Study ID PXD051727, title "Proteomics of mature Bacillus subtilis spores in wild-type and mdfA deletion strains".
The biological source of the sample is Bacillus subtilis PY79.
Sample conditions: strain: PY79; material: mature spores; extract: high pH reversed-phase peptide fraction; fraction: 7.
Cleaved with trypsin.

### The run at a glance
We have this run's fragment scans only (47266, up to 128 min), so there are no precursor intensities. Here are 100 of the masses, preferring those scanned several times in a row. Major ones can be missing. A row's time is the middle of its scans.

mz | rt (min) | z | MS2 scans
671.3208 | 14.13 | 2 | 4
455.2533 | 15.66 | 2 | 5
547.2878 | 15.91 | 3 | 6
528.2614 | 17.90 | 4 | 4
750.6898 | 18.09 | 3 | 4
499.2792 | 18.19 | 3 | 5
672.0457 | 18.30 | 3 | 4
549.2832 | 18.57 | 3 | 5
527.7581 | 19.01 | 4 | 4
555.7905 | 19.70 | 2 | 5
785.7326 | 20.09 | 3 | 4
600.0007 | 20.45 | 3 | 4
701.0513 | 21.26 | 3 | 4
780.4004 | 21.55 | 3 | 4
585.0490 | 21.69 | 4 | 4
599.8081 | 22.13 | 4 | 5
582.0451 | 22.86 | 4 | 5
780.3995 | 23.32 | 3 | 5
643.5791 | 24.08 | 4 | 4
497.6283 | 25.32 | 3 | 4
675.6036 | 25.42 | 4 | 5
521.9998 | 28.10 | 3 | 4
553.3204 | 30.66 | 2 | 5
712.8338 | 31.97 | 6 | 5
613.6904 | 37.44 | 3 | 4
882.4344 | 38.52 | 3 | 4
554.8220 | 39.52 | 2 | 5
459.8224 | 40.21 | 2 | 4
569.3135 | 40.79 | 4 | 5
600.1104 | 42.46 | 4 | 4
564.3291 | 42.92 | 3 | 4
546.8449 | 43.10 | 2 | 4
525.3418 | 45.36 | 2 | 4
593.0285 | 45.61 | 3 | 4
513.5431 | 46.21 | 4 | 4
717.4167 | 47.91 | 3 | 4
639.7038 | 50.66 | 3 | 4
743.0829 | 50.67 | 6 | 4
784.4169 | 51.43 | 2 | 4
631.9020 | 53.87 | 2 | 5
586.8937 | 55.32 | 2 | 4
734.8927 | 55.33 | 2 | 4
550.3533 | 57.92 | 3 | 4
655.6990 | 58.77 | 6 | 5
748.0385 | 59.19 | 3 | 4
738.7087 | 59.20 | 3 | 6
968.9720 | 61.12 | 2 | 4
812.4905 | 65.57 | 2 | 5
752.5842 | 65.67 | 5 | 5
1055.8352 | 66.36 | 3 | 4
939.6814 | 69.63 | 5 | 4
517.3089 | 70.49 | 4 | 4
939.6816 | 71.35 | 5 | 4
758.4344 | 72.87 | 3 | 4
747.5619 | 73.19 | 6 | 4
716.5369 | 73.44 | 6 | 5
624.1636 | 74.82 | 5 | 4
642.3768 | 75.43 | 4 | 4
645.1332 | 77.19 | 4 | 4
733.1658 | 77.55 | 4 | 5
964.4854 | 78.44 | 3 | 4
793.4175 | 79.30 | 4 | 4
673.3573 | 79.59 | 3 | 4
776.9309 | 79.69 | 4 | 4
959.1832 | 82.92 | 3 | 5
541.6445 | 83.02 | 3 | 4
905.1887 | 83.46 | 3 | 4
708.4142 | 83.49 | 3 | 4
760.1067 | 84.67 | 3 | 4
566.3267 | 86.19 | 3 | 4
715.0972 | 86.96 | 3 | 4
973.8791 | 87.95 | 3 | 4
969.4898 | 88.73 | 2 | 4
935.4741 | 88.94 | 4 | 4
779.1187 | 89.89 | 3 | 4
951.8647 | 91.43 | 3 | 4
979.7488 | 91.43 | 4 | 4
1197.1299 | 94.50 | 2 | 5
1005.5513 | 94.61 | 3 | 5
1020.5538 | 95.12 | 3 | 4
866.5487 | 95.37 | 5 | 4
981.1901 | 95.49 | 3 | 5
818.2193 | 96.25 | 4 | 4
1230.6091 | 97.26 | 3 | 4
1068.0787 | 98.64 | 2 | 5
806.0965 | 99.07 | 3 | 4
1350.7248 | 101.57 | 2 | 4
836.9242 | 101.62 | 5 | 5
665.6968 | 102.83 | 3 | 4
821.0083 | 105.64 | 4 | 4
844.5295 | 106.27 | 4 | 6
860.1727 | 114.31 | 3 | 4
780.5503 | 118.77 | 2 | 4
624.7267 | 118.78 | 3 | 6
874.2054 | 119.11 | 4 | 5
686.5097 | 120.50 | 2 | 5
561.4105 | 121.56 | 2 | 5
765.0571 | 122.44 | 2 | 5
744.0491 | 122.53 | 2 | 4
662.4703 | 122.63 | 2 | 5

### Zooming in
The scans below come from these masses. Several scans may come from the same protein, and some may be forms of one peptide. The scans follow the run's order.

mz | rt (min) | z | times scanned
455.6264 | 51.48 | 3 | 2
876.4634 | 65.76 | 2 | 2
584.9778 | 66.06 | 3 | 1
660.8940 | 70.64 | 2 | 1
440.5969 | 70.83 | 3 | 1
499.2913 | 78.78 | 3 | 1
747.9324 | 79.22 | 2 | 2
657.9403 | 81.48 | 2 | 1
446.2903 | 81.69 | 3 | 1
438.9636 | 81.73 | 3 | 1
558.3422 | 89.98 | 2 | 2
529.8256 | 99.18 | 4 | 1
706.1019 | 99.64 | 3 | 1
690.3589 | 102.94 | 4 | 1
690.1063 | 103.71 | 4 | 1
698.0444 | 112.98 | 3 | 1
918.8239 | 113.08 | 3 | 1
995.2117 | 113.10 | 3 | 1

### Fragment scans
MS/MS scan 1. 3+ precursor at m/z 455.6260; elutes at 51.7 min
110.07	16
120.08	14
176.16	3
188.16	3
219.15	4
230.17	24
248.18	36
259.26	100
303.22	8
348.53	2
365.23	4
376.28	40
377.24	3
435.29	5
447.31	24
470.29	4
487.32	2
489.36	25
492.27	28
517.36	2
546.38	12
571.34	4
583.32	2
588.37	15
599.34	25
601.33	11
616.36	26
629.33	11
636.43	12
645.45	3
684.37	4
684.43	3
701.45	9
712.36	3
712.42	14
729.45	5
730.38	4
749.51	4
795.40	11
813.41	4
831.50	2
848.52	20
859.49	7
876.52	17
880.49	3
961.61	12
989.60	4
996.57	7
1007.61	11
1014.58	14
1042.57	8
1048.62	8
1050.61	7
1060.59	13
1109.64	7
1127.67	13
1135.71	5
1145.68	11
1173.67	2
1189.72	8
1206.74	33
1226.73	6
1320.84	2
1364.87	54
Proposed sequence: (+229.16)-RTELFLK(+229.16) 99%
Marked peaks: 1364.87 prec | 376.28 y1 | 616.36 b3 | 489.36 y2 | 599.34 b3-17 | 230.17 intact tag | 848.52 a5 | 876.52 b5 | 588.37 a3 | 120.08 immonium F | 712.42 b4-17 | 636.43 y3 | 961.61 a6 | 701.45 a4 | 859.49 b5-17 | 729.45 b4 | 470.29 b2-17 | 365.23 b4^2 | 749.51 y4 | 989.60 b6 | 487.32 b2

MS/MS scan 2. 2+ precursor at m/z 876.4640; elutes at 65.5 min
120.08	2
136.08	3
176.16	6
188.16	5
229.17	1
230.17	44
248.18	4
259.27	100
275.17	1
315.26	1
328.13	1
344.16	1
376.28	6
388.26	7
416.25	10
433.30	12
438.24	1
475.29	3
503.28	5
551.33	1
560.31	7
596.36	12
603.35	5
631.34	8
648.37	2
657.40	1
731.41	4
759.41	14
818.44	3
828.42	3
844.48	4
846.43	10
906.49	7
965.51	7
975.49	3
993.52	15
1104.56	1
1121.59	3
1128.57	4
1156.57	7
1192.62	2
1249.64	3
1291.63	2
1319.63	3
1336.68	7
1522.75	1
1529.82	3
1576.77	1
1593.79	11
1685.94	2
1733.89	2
Proposed sequence: (+229.16)-WSGAQSFYYGK(+229.16) 99%
Marked peaks: 230.17 intact tag | 433.30 y2 | 596.36 y3 | 846.43 b6 | 416.25 b1 | 631.34 b4 | 388.26 a1 | 560.31 b3 | 1336.68 y10 | 1156.57 b8 | 906.49 y5 | 376.28 y1 | 603.35 a4 | 503.28 b2 | 1128.57 a8 | 1319.63 b9 | 1121.59 y7 | 828.42 b6-18 | 975.49 b7-18 | 818.44 a6 | 1249.64 y9 | 136.08 immonium Y | 475.29 a2 | 1291.63 a9 | 120.08 immonium F | 1192.62 y8 | 1104.56 y7-17 | 344.16 int SGAQ

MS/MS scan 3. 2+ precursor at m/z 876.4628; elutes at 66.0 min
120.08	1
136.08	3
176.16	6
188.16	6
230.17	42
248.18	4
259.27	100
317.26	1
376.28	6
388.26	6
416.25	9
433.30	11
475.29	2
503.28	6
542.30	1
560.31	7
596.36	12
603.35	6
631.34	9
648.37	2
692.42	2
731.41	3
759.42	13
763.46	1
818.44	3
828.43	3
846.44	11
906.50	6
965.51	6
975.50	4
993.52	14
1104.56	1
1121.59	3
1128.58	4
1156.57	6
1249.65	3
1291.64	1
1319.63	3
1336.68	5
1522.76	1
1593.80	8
Same precursor as scan 2. Recurring here: scan 2's b9, y1, y2, y3, y5, y7, y9 and y10.
Proposed sequence: (+229.16)-WSGAQSFYYGK(+229.16) 99%
Marked peaks: 230.17 intact tag | 596.36 y3 | 433.30 y2 | 846.44 b6 | 631.34 b4 | 416.25 b1 | 560.31 b3 | 906.50 y5 | 1156.57 b8 | 376.28 y1 | 603.35 a4 | 503.28 b2 | 388.26 a1 | 1336.68 y10 | 1128.58 a8 | 975.50 b7-18 | 828.43 b6-18 | 1249.65 y9 | 1319.63 b9 | 818.44 a6 | 1121.59 y7 | 136.08 immonium Y | 475.29 a2 | 1104.56 y7-17 | 1291.64 a9 | 542.30 b3-18 | 120.08 immonium F

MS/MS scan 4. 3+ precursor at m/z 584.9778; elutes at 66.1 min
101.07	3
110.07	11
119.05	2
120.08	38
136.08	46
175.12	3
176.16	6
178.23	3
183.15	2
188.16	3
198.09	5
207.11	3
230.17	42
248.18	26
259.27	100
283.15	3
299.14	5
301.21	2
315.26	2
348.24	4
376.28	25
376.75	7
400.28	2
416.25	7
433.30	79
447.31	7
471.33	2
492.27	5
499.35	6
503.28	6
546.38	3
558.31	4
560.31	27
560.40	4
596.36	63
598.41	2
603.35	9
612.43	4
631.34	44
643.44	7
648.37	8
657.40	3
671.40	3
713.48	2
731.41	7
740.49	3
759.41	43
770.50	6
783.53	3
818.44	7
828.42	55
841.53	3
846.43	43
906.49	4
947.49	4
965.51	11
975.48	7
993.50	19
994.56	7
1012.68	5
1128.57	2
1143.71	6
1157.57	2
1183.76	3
Proposed sequence: (+229.16)-WSGAQSFYYGK(+229.16) via the M+1 peak 99%
Marked peaks: 433.30 y2 | 596.36 y3 | 828.42 b6-18 | 136.08 immonium Y | 631.34 b4 | 846.43 b6 | 230.17 intact tag | 120.08 immonium F | 560.31 b3 | 376.28 y1 | 993.50 b7 | 965.51 a7 | 603.35 a4 | 818.44 a6 | 416.25 b1 | 975.48 b7-18 | 503.28 b2 | 906.49 y5 | 101.07 immonium Q

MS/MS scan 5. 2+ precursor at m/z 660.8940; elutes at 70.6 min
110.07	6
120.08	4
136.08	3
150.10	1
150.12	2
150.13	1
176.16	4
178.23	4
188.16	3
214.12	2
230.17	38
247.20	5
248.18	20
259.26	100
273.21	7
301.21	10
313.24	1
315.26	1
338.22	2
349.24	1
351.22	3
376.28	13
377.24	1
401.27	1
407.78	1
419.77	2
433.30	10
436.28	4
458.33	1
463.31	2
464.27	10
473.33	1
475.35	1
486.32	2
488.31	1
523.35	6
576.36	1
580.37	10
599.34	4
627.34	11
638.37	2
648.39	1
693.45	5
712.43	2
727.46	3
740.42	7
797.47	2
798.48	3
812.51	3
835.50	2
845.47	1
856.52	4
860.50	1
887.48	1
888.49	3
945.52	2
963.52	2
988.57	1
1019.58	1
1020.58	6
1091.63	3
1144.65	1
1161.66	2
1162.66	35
Proposed sequence: (+229.16)-AYYLFGK(+229.16) via the M+1 peak 99%
Marked peaks: 230.17 intact tag | 376.28 y1 | 627.34 b3 | 464.27 b2 | 301.21 b1 | 580.37 y3 | 433.30 y2 | 273.21 a1 | 740.42 b4 | 1020.58 y6 M+1 | 693.45 y4 | 120.08 immonium F | 599.34 a3 | 856.52 y5 | 436.28 a2 | 136.08 immonium Y | 888.49 b5 M+1 | 712.43 a4 | 1019.58 y6 | 887.48 b5

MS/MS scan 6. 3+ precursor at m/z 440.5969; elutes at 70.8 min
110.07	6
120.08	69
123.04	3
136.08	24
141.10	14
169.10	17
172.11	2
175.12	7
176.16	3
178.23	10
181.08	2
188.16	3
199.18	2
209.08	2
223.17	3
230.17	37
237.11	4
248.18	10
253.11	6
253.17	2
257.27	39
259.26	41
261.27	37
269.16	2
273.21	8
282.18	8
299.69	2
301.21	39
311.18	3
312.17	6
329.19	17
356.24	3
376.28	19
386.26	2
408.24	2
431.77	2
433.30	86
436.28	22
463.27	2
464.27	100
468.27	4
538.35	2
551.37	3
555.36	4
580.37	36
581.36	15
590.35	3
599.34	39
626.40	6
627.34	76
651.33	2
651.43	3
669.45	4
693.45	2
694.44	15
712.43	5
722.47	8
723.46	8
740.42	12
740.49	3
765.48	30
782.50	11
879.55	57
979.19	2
Proposed sequence: (+229.16)-AYYLFGK(+229.16) 90%
Marked peaks: 464.27 b2 | 433.30 y2 | 627.34 b3 | 120.08 immonium F | 599.34 a3 | 301.21 b1 | 230.17 intact tag | 580.37 y3 | 136.08 immonium Y | 436.28 a2 | 376.28 y1 | 740.42 b4 | 273.21 a1 | 712.43 a4 | 693.45 y4

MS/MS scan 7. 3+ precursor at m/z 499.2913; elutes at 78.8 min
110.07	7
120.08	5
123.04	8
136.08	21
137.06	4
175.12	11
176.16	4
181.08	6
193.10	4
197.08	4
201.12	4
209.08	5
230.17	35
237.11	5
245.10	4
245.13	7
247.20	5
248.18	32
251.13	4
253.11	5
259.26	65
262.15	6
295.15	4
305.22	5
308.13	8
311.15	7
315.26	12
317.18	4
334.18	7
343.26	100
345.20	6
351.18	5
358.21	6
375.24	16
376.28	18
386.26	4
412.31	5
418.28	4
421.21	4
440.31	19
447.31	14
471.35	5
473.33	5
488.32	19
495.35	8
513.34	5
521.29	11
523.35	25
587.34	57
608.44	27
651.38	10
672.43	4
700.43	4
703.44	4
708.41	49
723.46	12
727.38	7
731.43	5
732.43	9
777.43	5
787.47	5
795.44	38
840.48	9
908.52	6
Proposed sequence: (+229.16)-IPM(+15.99)ISGYILSR via the M+1 peak 99%
Marked peaks: 343.26 b1 | 587.34 b3 | 708.41 y6 | 795.44 y7 | 230.17 intact tag | 523.35 b3-64 | 136.08 immonium Y | 488.32 y4 | 440.31 b2 | 375.24 y3 | 315.26 a1 | 723.46 b5-64 | 175.12 y1 | 651.38 y5 | 308.13 int SGY | 245.13 y2-17 | 334.18 int GYI | 358.21 y3-17 | 262.15 y2 | 908.52 y8 | 412.31 a2 | 777.43 y7-18 | 201.12 int IS | 421.21 int ISGY | 245.10 int PM(+15.99) | 672.43 a4 | 700.43 b4

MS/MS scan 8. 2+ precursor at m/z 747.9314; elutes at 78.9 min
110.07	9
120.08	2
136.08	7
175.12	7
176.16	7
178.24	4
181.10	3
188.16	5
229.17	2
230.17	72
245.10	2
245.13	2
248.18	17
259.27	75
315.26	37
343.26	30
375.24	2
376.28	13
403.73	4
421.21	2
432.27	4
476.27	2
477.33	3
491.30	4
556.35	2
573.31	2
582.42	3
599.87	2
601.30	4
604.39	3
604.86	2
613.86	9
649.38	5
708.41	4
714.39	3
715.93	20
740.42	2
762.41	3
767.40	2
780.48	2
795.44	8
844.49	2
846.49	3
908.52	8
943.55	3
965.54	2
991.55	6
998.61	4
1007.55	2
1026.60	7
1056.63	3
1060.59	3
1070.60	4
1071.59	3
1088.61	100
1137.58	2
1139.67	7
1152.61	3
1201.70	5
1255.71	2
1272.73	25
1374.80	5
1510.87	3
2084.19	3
Proposed sequence: (+229.16)-IPM(+15.99)ISGYILSR 99%
Marked peaks: 1088.61 y10-64 | 230.17 intact tag | 315.26 a1 | 343.26 b1 | 715.93 prec-64^2 | 908.52 y8 | 795.44 y7 | 136.08 immonium Y | 175.12 y1 | 991.55 y9-64 | 708.41 y6 | 943.55 b7-64 | 1056.63 b8-64 | 1152.61 y10 | 1007.55 b7 | 245.13 y2-17 | 780.48 b6-64 | 844.49 b6 | 375.24 y3
Likely interfering peptide: (+229.16)-FK(+229.16)EYLSAVNQLDK(+229.16) (3+, m/z 748.11): 376.28 y1 | 491.30 y2 | 604.39 y3 | 846.49 y5 | 1026.60 b4 | 1510.87 b9

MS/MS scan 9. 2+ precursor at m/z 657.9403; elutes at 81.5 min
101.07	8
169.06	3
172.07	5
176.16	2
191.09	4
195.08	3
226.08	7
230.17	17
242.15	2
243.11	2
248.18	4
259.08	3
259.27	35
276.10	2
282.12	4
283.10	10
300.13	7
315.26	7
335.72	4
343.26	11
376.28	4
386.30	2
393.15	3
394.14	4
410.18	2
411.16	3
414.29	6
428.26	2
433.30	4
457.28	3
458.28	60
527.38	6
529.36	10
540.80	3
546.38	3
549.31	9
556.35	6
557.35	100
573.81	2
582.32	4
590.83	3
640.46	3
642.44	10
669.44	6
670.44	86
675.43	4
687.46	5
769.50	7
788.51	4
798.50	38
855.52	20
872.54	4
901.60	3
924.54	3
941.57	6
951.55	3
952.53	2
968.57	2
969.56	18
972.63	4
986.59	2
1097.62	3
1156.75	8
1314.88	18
Proposed sequence: (+229.16)-LALIELGK(+229.16) 90%
Marked peaks: 1314.88 prec | 230.17 intact tag | 343.26 b1 | 529.36 y3-17 | 315.26 a1 | 769.50 b5 | 414.29 b2 | 527.38 b3 | 972.63 y7 | 675.43 y4 | 788.51 y5 | 433.30 y2 | 376.28 y1 | 546.38 y3 | 640.46 b4 | 901.60 y6 | 386.30 a2

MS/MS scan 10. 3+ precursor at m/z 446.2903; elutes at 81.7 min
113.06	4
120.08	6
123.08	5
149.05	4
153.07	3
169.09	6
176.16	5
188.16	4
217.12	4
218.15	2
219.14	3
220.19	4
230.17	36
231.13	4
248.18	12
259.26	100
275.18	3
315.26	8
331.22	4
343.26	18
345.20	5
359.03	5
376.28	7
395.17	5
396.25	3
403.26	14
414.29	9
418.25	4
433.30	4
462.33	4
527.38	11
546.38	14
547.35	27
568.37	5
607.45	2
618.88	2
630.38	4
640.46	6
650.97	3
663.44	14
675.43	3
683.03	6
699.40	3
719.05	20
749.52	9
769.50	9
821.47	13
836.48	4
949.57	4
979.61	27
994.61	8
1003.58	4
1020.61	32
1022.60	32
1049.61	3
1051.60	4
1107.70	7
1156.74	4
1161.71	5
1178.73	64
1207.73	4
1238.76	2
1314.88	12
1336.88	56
Proposed sequence: (+229.16)-LALIELGK(+229.16), carrying a sodium ion in place of a proton (+21.982 Da) at an undetermined site 40%; anything else 60%
Marked peaks: 230.17 intact tag | 343.26 b1 | 546.38 y3 | 527.38 b3 | 414.29 b2 | 994.61 y7 | 315.26 a1 | 376.28 y1 | 640.46 b4 | 433.30 y2

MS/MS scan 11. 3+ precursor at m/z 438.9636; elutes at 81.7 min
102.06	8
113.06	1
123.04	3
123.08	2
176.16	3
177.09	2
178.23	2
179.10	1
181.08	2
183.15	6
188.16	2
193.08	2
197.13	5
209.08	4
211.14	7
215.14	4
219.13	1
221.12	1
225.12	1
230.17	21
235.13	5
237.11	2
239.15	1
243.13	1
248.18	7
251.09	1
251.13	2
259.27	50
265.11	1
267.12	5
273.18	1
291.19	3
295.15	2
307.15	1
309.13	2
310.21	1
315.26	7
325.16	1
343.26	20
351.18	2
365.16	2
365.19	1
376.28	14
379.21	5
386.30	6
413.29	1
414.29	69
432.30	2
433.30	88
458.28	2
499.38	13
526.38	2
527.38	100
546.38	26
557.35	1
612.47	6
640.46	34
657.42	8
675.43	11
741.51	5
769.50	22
Same neutral mass as scan 9, at another charge and at about the same time. Recurring here: scan 9's b2, b3, b4, b5, y1, y2, y3 and y4.
Proposed sequence: (+229.16)-LALIELGK(+229.16) 99%
Marked peaks: 527.38 b3 | 433.30 y2 | 414.29 b2 | 640.46 b4 | 546.38 y3 | 769.50 b5 | 230.17 intact tag | 343.26 b1 | 376.28 y1 | 499.38 a3 | 675.43 y4 | 102.06 immonium E | 657.42 y4-18 | 315.26 a1 | 386.30 a2 | 612.47 a4 | 741.51 a5 | 215.14 int IE-28 | 225.12 int IE-18 | 243.13 int IE

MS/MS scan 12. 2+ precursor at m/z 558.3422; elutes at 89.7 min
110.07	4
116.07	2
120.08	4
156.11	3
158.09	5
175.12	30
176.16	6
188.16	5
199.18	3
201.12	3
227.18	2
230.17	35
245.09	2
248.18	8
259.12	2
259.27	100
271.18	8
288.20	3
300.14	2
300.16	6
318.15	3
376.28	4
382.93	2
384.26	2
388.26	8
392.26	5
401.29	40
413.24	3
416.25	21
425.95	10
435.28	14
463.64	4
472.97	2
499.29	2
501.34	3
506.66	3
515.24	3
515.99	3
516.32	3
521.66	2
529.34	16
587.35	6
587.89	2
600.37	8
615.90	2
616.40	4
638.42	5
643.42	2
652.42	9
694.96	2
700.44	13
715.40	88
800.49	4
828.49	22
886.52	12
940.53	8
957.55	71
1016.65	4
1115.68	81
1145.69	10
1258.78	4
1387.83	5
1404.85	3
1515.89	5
Proposed sequence: (+229.16)-WIADLLR 99%
Marked peaks: 715.40 b4 | 1115.68 prec | 401.29 y3 | 230.17 intact tag | 175.12 y1 | 828.49 b5 | 416.25 b1 | 529.34 b2 | 700.44 y6 | 388.26 a1 | 600.37 b3 | 271.18 y2-17 | 587.35 y5 | 300.16 int IAD | 158.09 y1-17 | 800.49 a5 | 288.20 y2 | 501.34 a2 | 413.24 int IADL | 516.32 y4 | 499.29 y4-17 | 384.26 y3-17

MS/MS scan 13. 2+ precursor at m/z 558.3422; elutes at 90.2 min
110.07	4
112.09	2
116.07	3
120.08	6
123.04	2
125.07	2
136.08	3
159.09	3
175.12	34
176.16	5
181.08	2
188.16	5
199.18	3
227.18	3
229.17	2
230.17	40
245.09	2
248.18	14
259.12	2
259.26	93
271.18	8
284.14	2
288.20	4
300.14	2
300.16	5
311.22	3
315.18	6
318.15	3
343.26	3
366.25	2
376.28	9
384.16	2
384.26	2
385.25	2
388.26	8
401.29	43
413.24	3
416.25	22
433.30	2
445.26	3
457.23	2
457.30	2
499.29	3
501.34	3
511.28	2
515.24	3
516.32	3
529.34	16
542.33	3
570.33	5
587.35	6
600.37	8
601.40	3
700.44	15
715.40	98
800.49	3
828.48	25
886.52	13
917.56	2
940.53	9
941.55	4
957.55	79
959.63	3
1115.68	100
The same precursor as scan 12. Recurring here: scan 12's b4, b5, y1, y2, y3, y4, y5 and y6.
Proposed sequence: (+229.16)-WIADLLR 99%
Marked peaks: 1115.68 prec | 715.40 b4 | 401.29 y3 | 230.17 intact tag | 175.12 y1 | 828.48 b5 | 416.25 b1 | 529.34 b2 | 700.44 y6 | 271.18 y2-17 | 388.26 a1 | 600.37 b3 | 587.35 y5 | 570.33 y5-17 | 300.16 int IAD | 288.20 y2 | 800.49 a5 | 159.09 immonium W | 516.32 y4 | 413.24 int IADL | 501.34 a2 | 499.29 y4-17 | 384.26 y3-17 | 112.09 immonium R-17

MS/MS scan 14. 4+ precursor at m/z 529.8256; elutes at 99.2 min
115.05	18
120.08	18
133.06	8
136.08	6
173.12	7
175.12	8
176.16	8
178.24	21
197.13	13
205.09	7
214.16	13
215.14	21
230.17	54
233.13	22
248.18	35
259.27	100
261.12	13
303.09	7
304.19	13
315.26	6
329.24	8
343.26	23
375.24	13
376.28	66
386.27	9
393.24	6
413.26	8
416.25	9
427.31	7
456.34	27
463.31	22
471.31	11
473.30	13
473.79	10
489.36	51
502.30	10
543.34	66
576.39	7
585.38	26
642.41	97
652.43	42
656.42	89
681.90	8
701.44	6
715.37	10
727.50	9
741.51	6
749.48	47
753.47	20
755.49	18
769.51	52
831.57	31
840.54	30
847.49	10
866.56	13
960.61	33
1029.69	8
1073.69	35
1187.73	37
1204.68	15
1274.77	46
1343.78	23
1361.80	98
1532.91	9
Proposed sequence: (+229.16)-LLEGISSNLESVLK(+229.16)R 99%
Marked peaks: 1361.80 y10 | 642.41 b4 | 230.17 intact tag | 1274.77 y9 | 1187.73 y8 | 1073.69 y7 | 960.61 y6 | 831.57 y5 | 456.34 b2 | 585.38 b3 | 343.26 b1 | 1343.78 y10-18 | 755.49 b5 | 727.50 a5 | 175.12 y1 | 315.26 a1
Likely interfering peptide: (+229.16)-VVDLLAPYIK(+229.16) (3+, m/z 530.34): 376.28 y1 | 489.36 y2 | 543.34 b3 | 652.43 y3 | 656.42 b4 | 749.48 y4 | 769.51 b5 | 840.54 b6

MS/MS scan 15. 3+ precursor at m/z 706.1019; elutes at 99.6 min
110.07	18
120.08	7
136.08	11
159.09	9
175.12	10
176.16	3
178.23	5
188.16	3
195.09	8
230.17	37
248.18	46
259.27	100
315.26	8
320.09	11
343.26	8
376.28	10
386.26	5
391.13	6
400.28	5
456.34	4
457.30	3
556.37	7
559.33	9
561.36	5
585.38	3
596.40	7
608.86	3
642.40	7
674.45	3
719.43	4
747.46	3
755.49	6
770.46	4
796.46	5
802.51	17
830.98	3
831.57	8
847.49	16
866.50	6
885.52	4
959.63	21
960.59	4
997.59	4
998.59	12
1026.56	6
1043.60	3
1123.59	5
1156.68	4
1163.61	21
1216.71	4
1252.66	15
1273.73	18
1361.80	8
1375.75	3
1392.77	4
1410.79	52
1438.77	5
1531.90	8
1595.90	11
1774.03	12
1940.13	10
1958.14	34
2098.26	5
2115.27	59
Same neutral mass as scan 14, at another charge and at about the same time. The peaks in common include scan 14's b1, b2, b3, b4, b5, y1, y5 and y10.
Proposed sequence: (+229.16)-LLEGISSNLESVLK(+229.16)R 90%
Marked peaks: 230.17 intact tag | 1774.03 y14 | 175.12 y1 | 343.26 b1 | 1361.80 y10 | 1531.90 y12 | 315.26 a1 | 831.57 y5 | 642.40 b4 | 755.49 b5 | 1156.68 b9 | 456.34 b2 | 830.98 y13^2 | 1043.60 b8 | 585.38 b3

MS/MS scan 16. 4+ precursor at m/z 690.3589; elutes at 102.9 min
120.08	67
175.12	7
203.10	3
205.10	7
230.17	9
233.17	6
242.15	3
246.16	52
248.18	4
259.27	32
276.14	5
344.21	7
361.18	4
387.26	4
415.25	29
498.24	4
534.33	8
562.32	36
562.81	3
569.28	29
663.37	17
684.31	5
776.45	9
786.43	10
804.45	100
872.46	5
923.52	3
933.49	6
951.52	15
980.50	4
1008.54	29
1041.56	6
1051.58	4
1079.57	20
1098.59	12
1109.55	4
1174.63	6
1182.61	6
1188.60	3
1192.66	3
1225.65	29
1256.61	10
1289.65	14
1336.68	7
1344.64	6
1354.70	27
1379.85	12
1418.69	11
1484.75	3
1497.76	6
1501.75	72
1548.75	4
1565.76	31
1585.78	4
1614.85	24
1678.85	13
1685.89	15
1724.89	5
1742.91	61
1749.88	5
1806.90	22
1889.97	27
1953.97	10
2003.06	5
Proposed sequence: (+229.16)-NAFELFGALFETM(+15.99)K(+229.16)DAHDAR via the M+1 peak 99%
Marked peaks: 804.45 b5 | 120.08 immonium F | 1742.91 y14-64 | 246.16 y2 | 562.32 b3 | 1565.76 y11 | 415.25 b2 | 569.28 y5 | 1008.54 b7 | 1225.65 y9-64 | 1354.70 y10-64 | 1889.97 y15-64 | 1614.85 y12-64 | 1806.90 y14 | 1079.57 b8 | 951.52 b6 | 1685.89 y13-64 | 1289.65 y9 | 1678.85 y12 | 1418.69 y10 | 786.43 b5-18 | 1953.97 y15 | 230.17 intact tag | 776.45 a5 | 534.33 a3 | 344.21 b1 | 205.10 int FG | 175.12 y1 | 1041.56 y7 | 1749.88 y13 | 276.14 y5-18^2 | 684.31 y6 | 2003.06 y16-64 | 387.26 a2 | 1051.58 a8 | 1548.75 y11-17 | 498.24 y4 | 361.18 y3 | 1188.60 y8 | 242.15 int GAL | 1192.66 b9 | 923.52 a6

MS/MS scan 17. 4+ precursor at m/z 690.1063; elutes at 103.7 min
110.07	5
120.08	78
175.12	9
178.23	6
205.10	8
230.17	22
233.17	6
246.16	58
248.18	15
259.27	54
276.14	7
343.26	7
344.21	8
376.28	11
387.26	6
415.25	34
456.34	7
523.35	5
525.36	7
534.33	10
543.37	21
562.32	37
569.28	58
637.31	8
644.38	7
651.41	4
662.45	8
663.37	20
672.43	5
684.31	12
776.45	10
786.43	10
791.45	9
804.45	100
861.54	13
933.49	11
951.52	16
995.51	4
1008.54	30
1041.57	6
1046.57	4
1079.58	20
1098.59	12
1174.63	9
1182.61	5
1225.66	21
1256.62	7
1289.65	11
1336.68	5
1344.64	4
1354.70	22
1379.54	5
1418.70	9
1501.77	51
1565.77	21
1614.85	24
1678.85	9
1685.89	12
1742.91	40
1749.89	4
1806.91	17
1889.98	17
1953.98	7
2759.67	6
Proposed sequence: (+229.16)-NAFELFGALFETM(+15.99)K(+229.16)DAHDAR 99%
Marked peaks: 804.45 b5 | 120.08 immonium F | 246.16 y2 | 569.28 y5 | 1501.77 y11-64 | 1742.91 y14-64 | 562.32 b3 | 415.25 b2 | 1008.54 b7 | 1614.85 y12-64 | 230.17 intact tag | 1354.70 y10-64 | 1565.77 y11 | 1225.66 y9-64 | 1079.58 b8 | 1889.98 y15-64 | 1806.91 y14 | 951.52 b6 | 684.31 y6 | 1685.89 y13-64 | 1289.65 y9 | 786.43 b5-18 | 534.33 a3 | 776.45 a5 | 1678.85 y12 | 175.12 y1 | 1418.70 y10 | 344.21 b1 | 205.10 int FG | 276.14 y5-18^2 | 1953.98 y15 | 387.26 a2 | 1041.57 y7 | 110.07 immonium H | 1749.89 y13

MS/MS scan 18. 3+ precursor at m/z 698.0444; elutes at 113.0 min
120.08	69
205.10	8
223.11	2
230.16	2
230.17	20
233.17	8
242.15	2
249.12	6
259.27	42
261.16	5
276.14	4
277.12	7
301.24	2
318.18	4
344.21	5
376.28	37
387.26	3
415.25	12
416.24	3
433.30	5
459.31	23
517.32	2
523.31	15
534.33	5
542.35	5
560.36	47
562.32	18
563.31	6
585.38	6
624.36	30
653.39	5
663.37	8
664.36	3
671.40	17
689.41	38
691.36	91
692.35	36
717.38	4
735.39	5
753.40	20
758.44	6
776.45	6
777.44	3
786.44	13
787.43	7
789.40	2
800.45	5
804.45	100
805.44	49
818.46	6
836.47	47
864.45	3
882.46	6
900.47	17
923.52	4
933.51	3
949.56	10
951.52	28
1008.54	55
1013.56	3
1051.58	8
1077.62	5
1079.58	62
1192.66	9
Compared with scan 17, the neutral mass is about 665.28 Da lighter. Shared peaks include that scan's b1, b2, b3, b5, b6, b7 and b8. Shifted by that mass: scan 17's y7 to 376.28 (y1 here), y9 to 624.36 (y3 here), y10 to 753.40 (y4 here), y11 to 900.47 (y5 here), y12 to 1013.56 (y6 here).
Proposed sequence: (+229.16)-NAFELFGALFETM(+15.99)K(+229.16) 99%
Marked peaks: 804.45 b5 | 691.36 b4 | 120.08 immonium F | 1079.58 b8 | 1008.54 b7 | 836.47 y5-64 | 560.36 y3-64 | 689.41 y4-64 | 376.28 y1 | 624.36 y3 | 951.52 b6 | 459.31 y2-64 | 230.17 intact tag | 753.40 y4 | 562.32 b3 | 900.47 y5 | 523.31 y2 | 786.44 b5-18 | 415.25 b2 | 949.56 y6-64 | 1192.66 b9 | 1051.58 a8 | 233.17 int LF-28 | 663.37 a4 | 205.10 int FG | 277.12 int FE | 787.43 b5-17 | 776.45 a5 | 249.12 int FE-28 | 882.46 y5-18 | 344.21 b1 | 735.39 y4-18 | 261.16 int LF | 1077.62 y8-64 | 534.33 a3 | 923.52 a6 | 318.18 int LFG | 276.14 int FGA | 933.51 b6-18 | 1013.56 y6 | 387.26 a2 | 242.15 int GAL

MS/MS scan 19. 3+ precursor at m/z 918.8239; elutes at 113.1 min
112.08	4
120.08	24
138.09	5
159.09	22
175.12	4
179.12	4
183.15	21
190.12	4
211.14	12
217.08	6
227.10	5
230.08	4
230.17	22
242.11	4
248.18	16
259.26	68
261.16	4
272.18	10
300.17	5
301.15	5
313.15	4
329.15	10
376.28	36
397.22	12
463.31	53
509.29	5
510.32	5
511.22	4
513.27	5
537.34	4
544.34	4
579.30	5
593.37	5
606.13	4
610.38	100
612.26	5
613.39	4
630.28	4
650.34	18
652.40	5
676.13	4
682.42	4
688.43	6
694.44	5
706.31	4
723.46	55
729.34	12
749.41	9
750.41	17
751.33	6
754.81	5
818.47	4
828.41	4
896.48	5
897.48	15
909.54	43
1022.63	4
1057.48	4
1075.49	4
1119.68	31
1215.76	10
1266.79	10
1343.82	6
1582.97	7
Proposed sequence: TDTGTATVVDGGVLSNFPIWLFSK(+229.16) 90%
Marked peaks: 610.38 y3 | 723.46 y4 | 463.31 y2 | 909.54 y5 | 376.28 y1 | 1119.68 y7 | 120.08 immonium F | 159.09 immonium W | 230.17 intact tag | 183.15 int PI-28 | 211.14 int PI | 729.34 b8-18 | 397.22 int PIW | 329.15 int VDGG | 272.18 int IW-28 | 217.08 b2 | 300.17 int IW | 828.41 b9-18 | 1075.49 b12 | 1022.63 y6 | 261.16 int LF | 1057.48 b12-18 | 230.08 int DGG | 630.28 b7-18

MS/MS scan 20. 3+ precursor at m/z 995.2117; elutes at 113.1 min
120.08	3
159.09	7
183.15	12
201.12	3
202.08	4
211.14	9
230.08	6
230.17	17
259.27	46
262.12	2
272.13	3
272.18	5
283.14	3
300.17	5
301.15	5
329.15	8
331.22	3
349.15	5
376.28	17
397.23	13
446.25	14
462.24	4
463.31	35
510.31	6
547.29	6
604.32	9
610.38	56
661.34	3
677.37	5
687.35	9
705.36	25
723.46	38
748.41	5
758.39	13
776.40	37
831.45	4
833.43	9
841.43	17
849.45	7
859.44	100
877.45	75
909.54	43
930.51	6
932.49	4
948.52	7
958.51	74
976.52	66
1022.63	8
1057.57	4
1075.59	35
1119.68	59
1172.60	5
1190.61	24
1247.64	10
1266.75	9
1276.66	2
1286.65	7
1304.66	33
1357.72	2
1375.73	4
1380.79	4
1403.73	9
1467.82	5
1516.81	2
Relative to scan 19, this peptide measures about 229.16 Da heavier. The peaks in common include scan 19's y1, y2, y3, y4, y5, y6 and y7. Moved by the same mass: that scan's b2 to 446.25, b12 to 1304.66.
Proposed sequence: (+229.16)-TDTGTATVVDGGVLSNFPIWLFSK(+229.16) 99%
Marked peaks: 859.44 b7-18 | 877.45 b7 | 958.51 b8-18 | 976.52 b8 | 1119.68 y7 | 610.38 y3 | 909.54 y5 | 723.46 y4 | 776.40 b6 | 463.31 y2 | 1075.59 b9 | 1304.66 b12 | 705.36 b5 | 1190.61 b10 | 376.28 y1 | 230.17 intact tag | 446.25 b2 | 758.39 b6-18 | 397.23 int PIW | 183.15 int PI-28 | 1247.64 b11 | 604.32 b4 | 687.35 b5-18 | 211.14 int PI | 1266.75 y8 | 1403.73 b13 | 1022.63 y6 | 329.15 int VDGG | 849.45 a7 | 159.09 immonium W | 948.52 a8 | 1286.65 b12-18 | 510.31 int PIWL | 230.08 int DGG | 547.29 b3 | 349.15 int SNF | 1172.60 b10-18 | 272.18 int IW-28 | 748.41 a6 | 1467.82 y10 | 677.37 a5 | 300.17 int IW | 1375.73 a13 | 1380.79 y9 | 462.24 int LSNF | 1057.57 b9-18 | 202.08 int SN | 201.12 int TV | 120.08 immonium F | 331.22 b1 | 272.13 int VDG | 262.12 int NF | 1276.66 a12 | 1516.81 b14

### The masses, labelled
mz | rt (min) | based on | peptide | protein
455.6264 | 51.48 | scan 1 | (+229.16)-RTELFLK(+229.16) | yqhO
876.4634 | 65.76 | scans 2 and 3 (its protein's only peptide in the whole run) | (+229.16)-WSGAQSFYYGK(+229.16) | cwlD (rests on one peptide)
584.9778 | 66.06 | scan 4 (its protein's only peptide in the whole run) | (+229.16)-WSGAQSFYYGK(+229.16) via the M+1 peak | cwlD (rests on one peptide)
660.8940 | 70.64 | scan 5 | (+229.16)-AYYLFGK(+229.16) via the M+1 peak | yheB
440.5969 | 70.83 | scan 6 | (+229.16)-AYYLFGK(+229.16) | yheB
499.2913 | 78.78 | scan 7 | (+229.16)-IPM(+15.99)ISGYILSR via the M+1 peak | yheB
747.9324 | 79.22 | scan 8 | (+229.16)-IPM(+15.99)ISGYILSR | yheB
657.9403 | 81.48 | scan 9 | (+229.16)-LALIELGK(+229.16) | yqhO
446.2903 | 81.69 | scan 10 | (+229.16)-LALIELGK(+229.16) and a sodium ion in place of a proton (+21.982 Da), position not fixed by the fragments (only a guess) | yqhO, if the peptide is right
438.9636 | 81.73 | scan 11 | (+229.16)-LALIELGK(+229.16) | yqhO
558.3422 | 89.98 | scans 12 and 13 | (+229.16)-WIADLLR | yqhO
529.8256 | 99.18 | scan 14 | (+229.16)-LLEGISSNLESVLK(+229.16)R | yheB
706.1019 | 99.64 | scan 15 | (+229.16)-LLEGISSNLESVLK(+229.16)R | yheB
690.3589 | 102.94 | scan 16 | (+229.16)-NAFELFGALFETM(+15.99)K(+229.16)DAHDAR via the M+1 peak | yqhO
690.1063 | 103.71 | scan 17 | (+229.16)-NAFELFGALFETM(+15.99)K(+229.16)DAHDAR | yqhO
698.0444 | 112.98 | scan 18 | (+229.16)-NAFELFGALFETM(+15.99)K(+229.16) | yqhO
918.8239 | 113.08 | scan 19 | TDTGTATVVDGGVLSNFPIWLFSK(+229.16) | yqhO
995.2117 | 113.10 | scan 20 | (+229.16)-TDTGTATVVDGGVLSNFPIWLFSK(+229.16) | yqhO

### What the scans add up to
- Scans 1, 9, 11, 12, 13, 16, 17, 18, 19 and 20: 6 peptides of Uncharacterized protein YqhO (yqhO, P54513). These scans cover residues 101-107, 174-197, 222-241, 272-279 and 281-287 of its 291 residues. Scan 10 may belong here too.
- Scans 5, 6, 7, 8, 14 and 15: 3 peptides of UPF0754 membrane protein YheB (yheB, O07543). These scans cover residues 35-41, 162-172 and 307-321 of its 377 residues.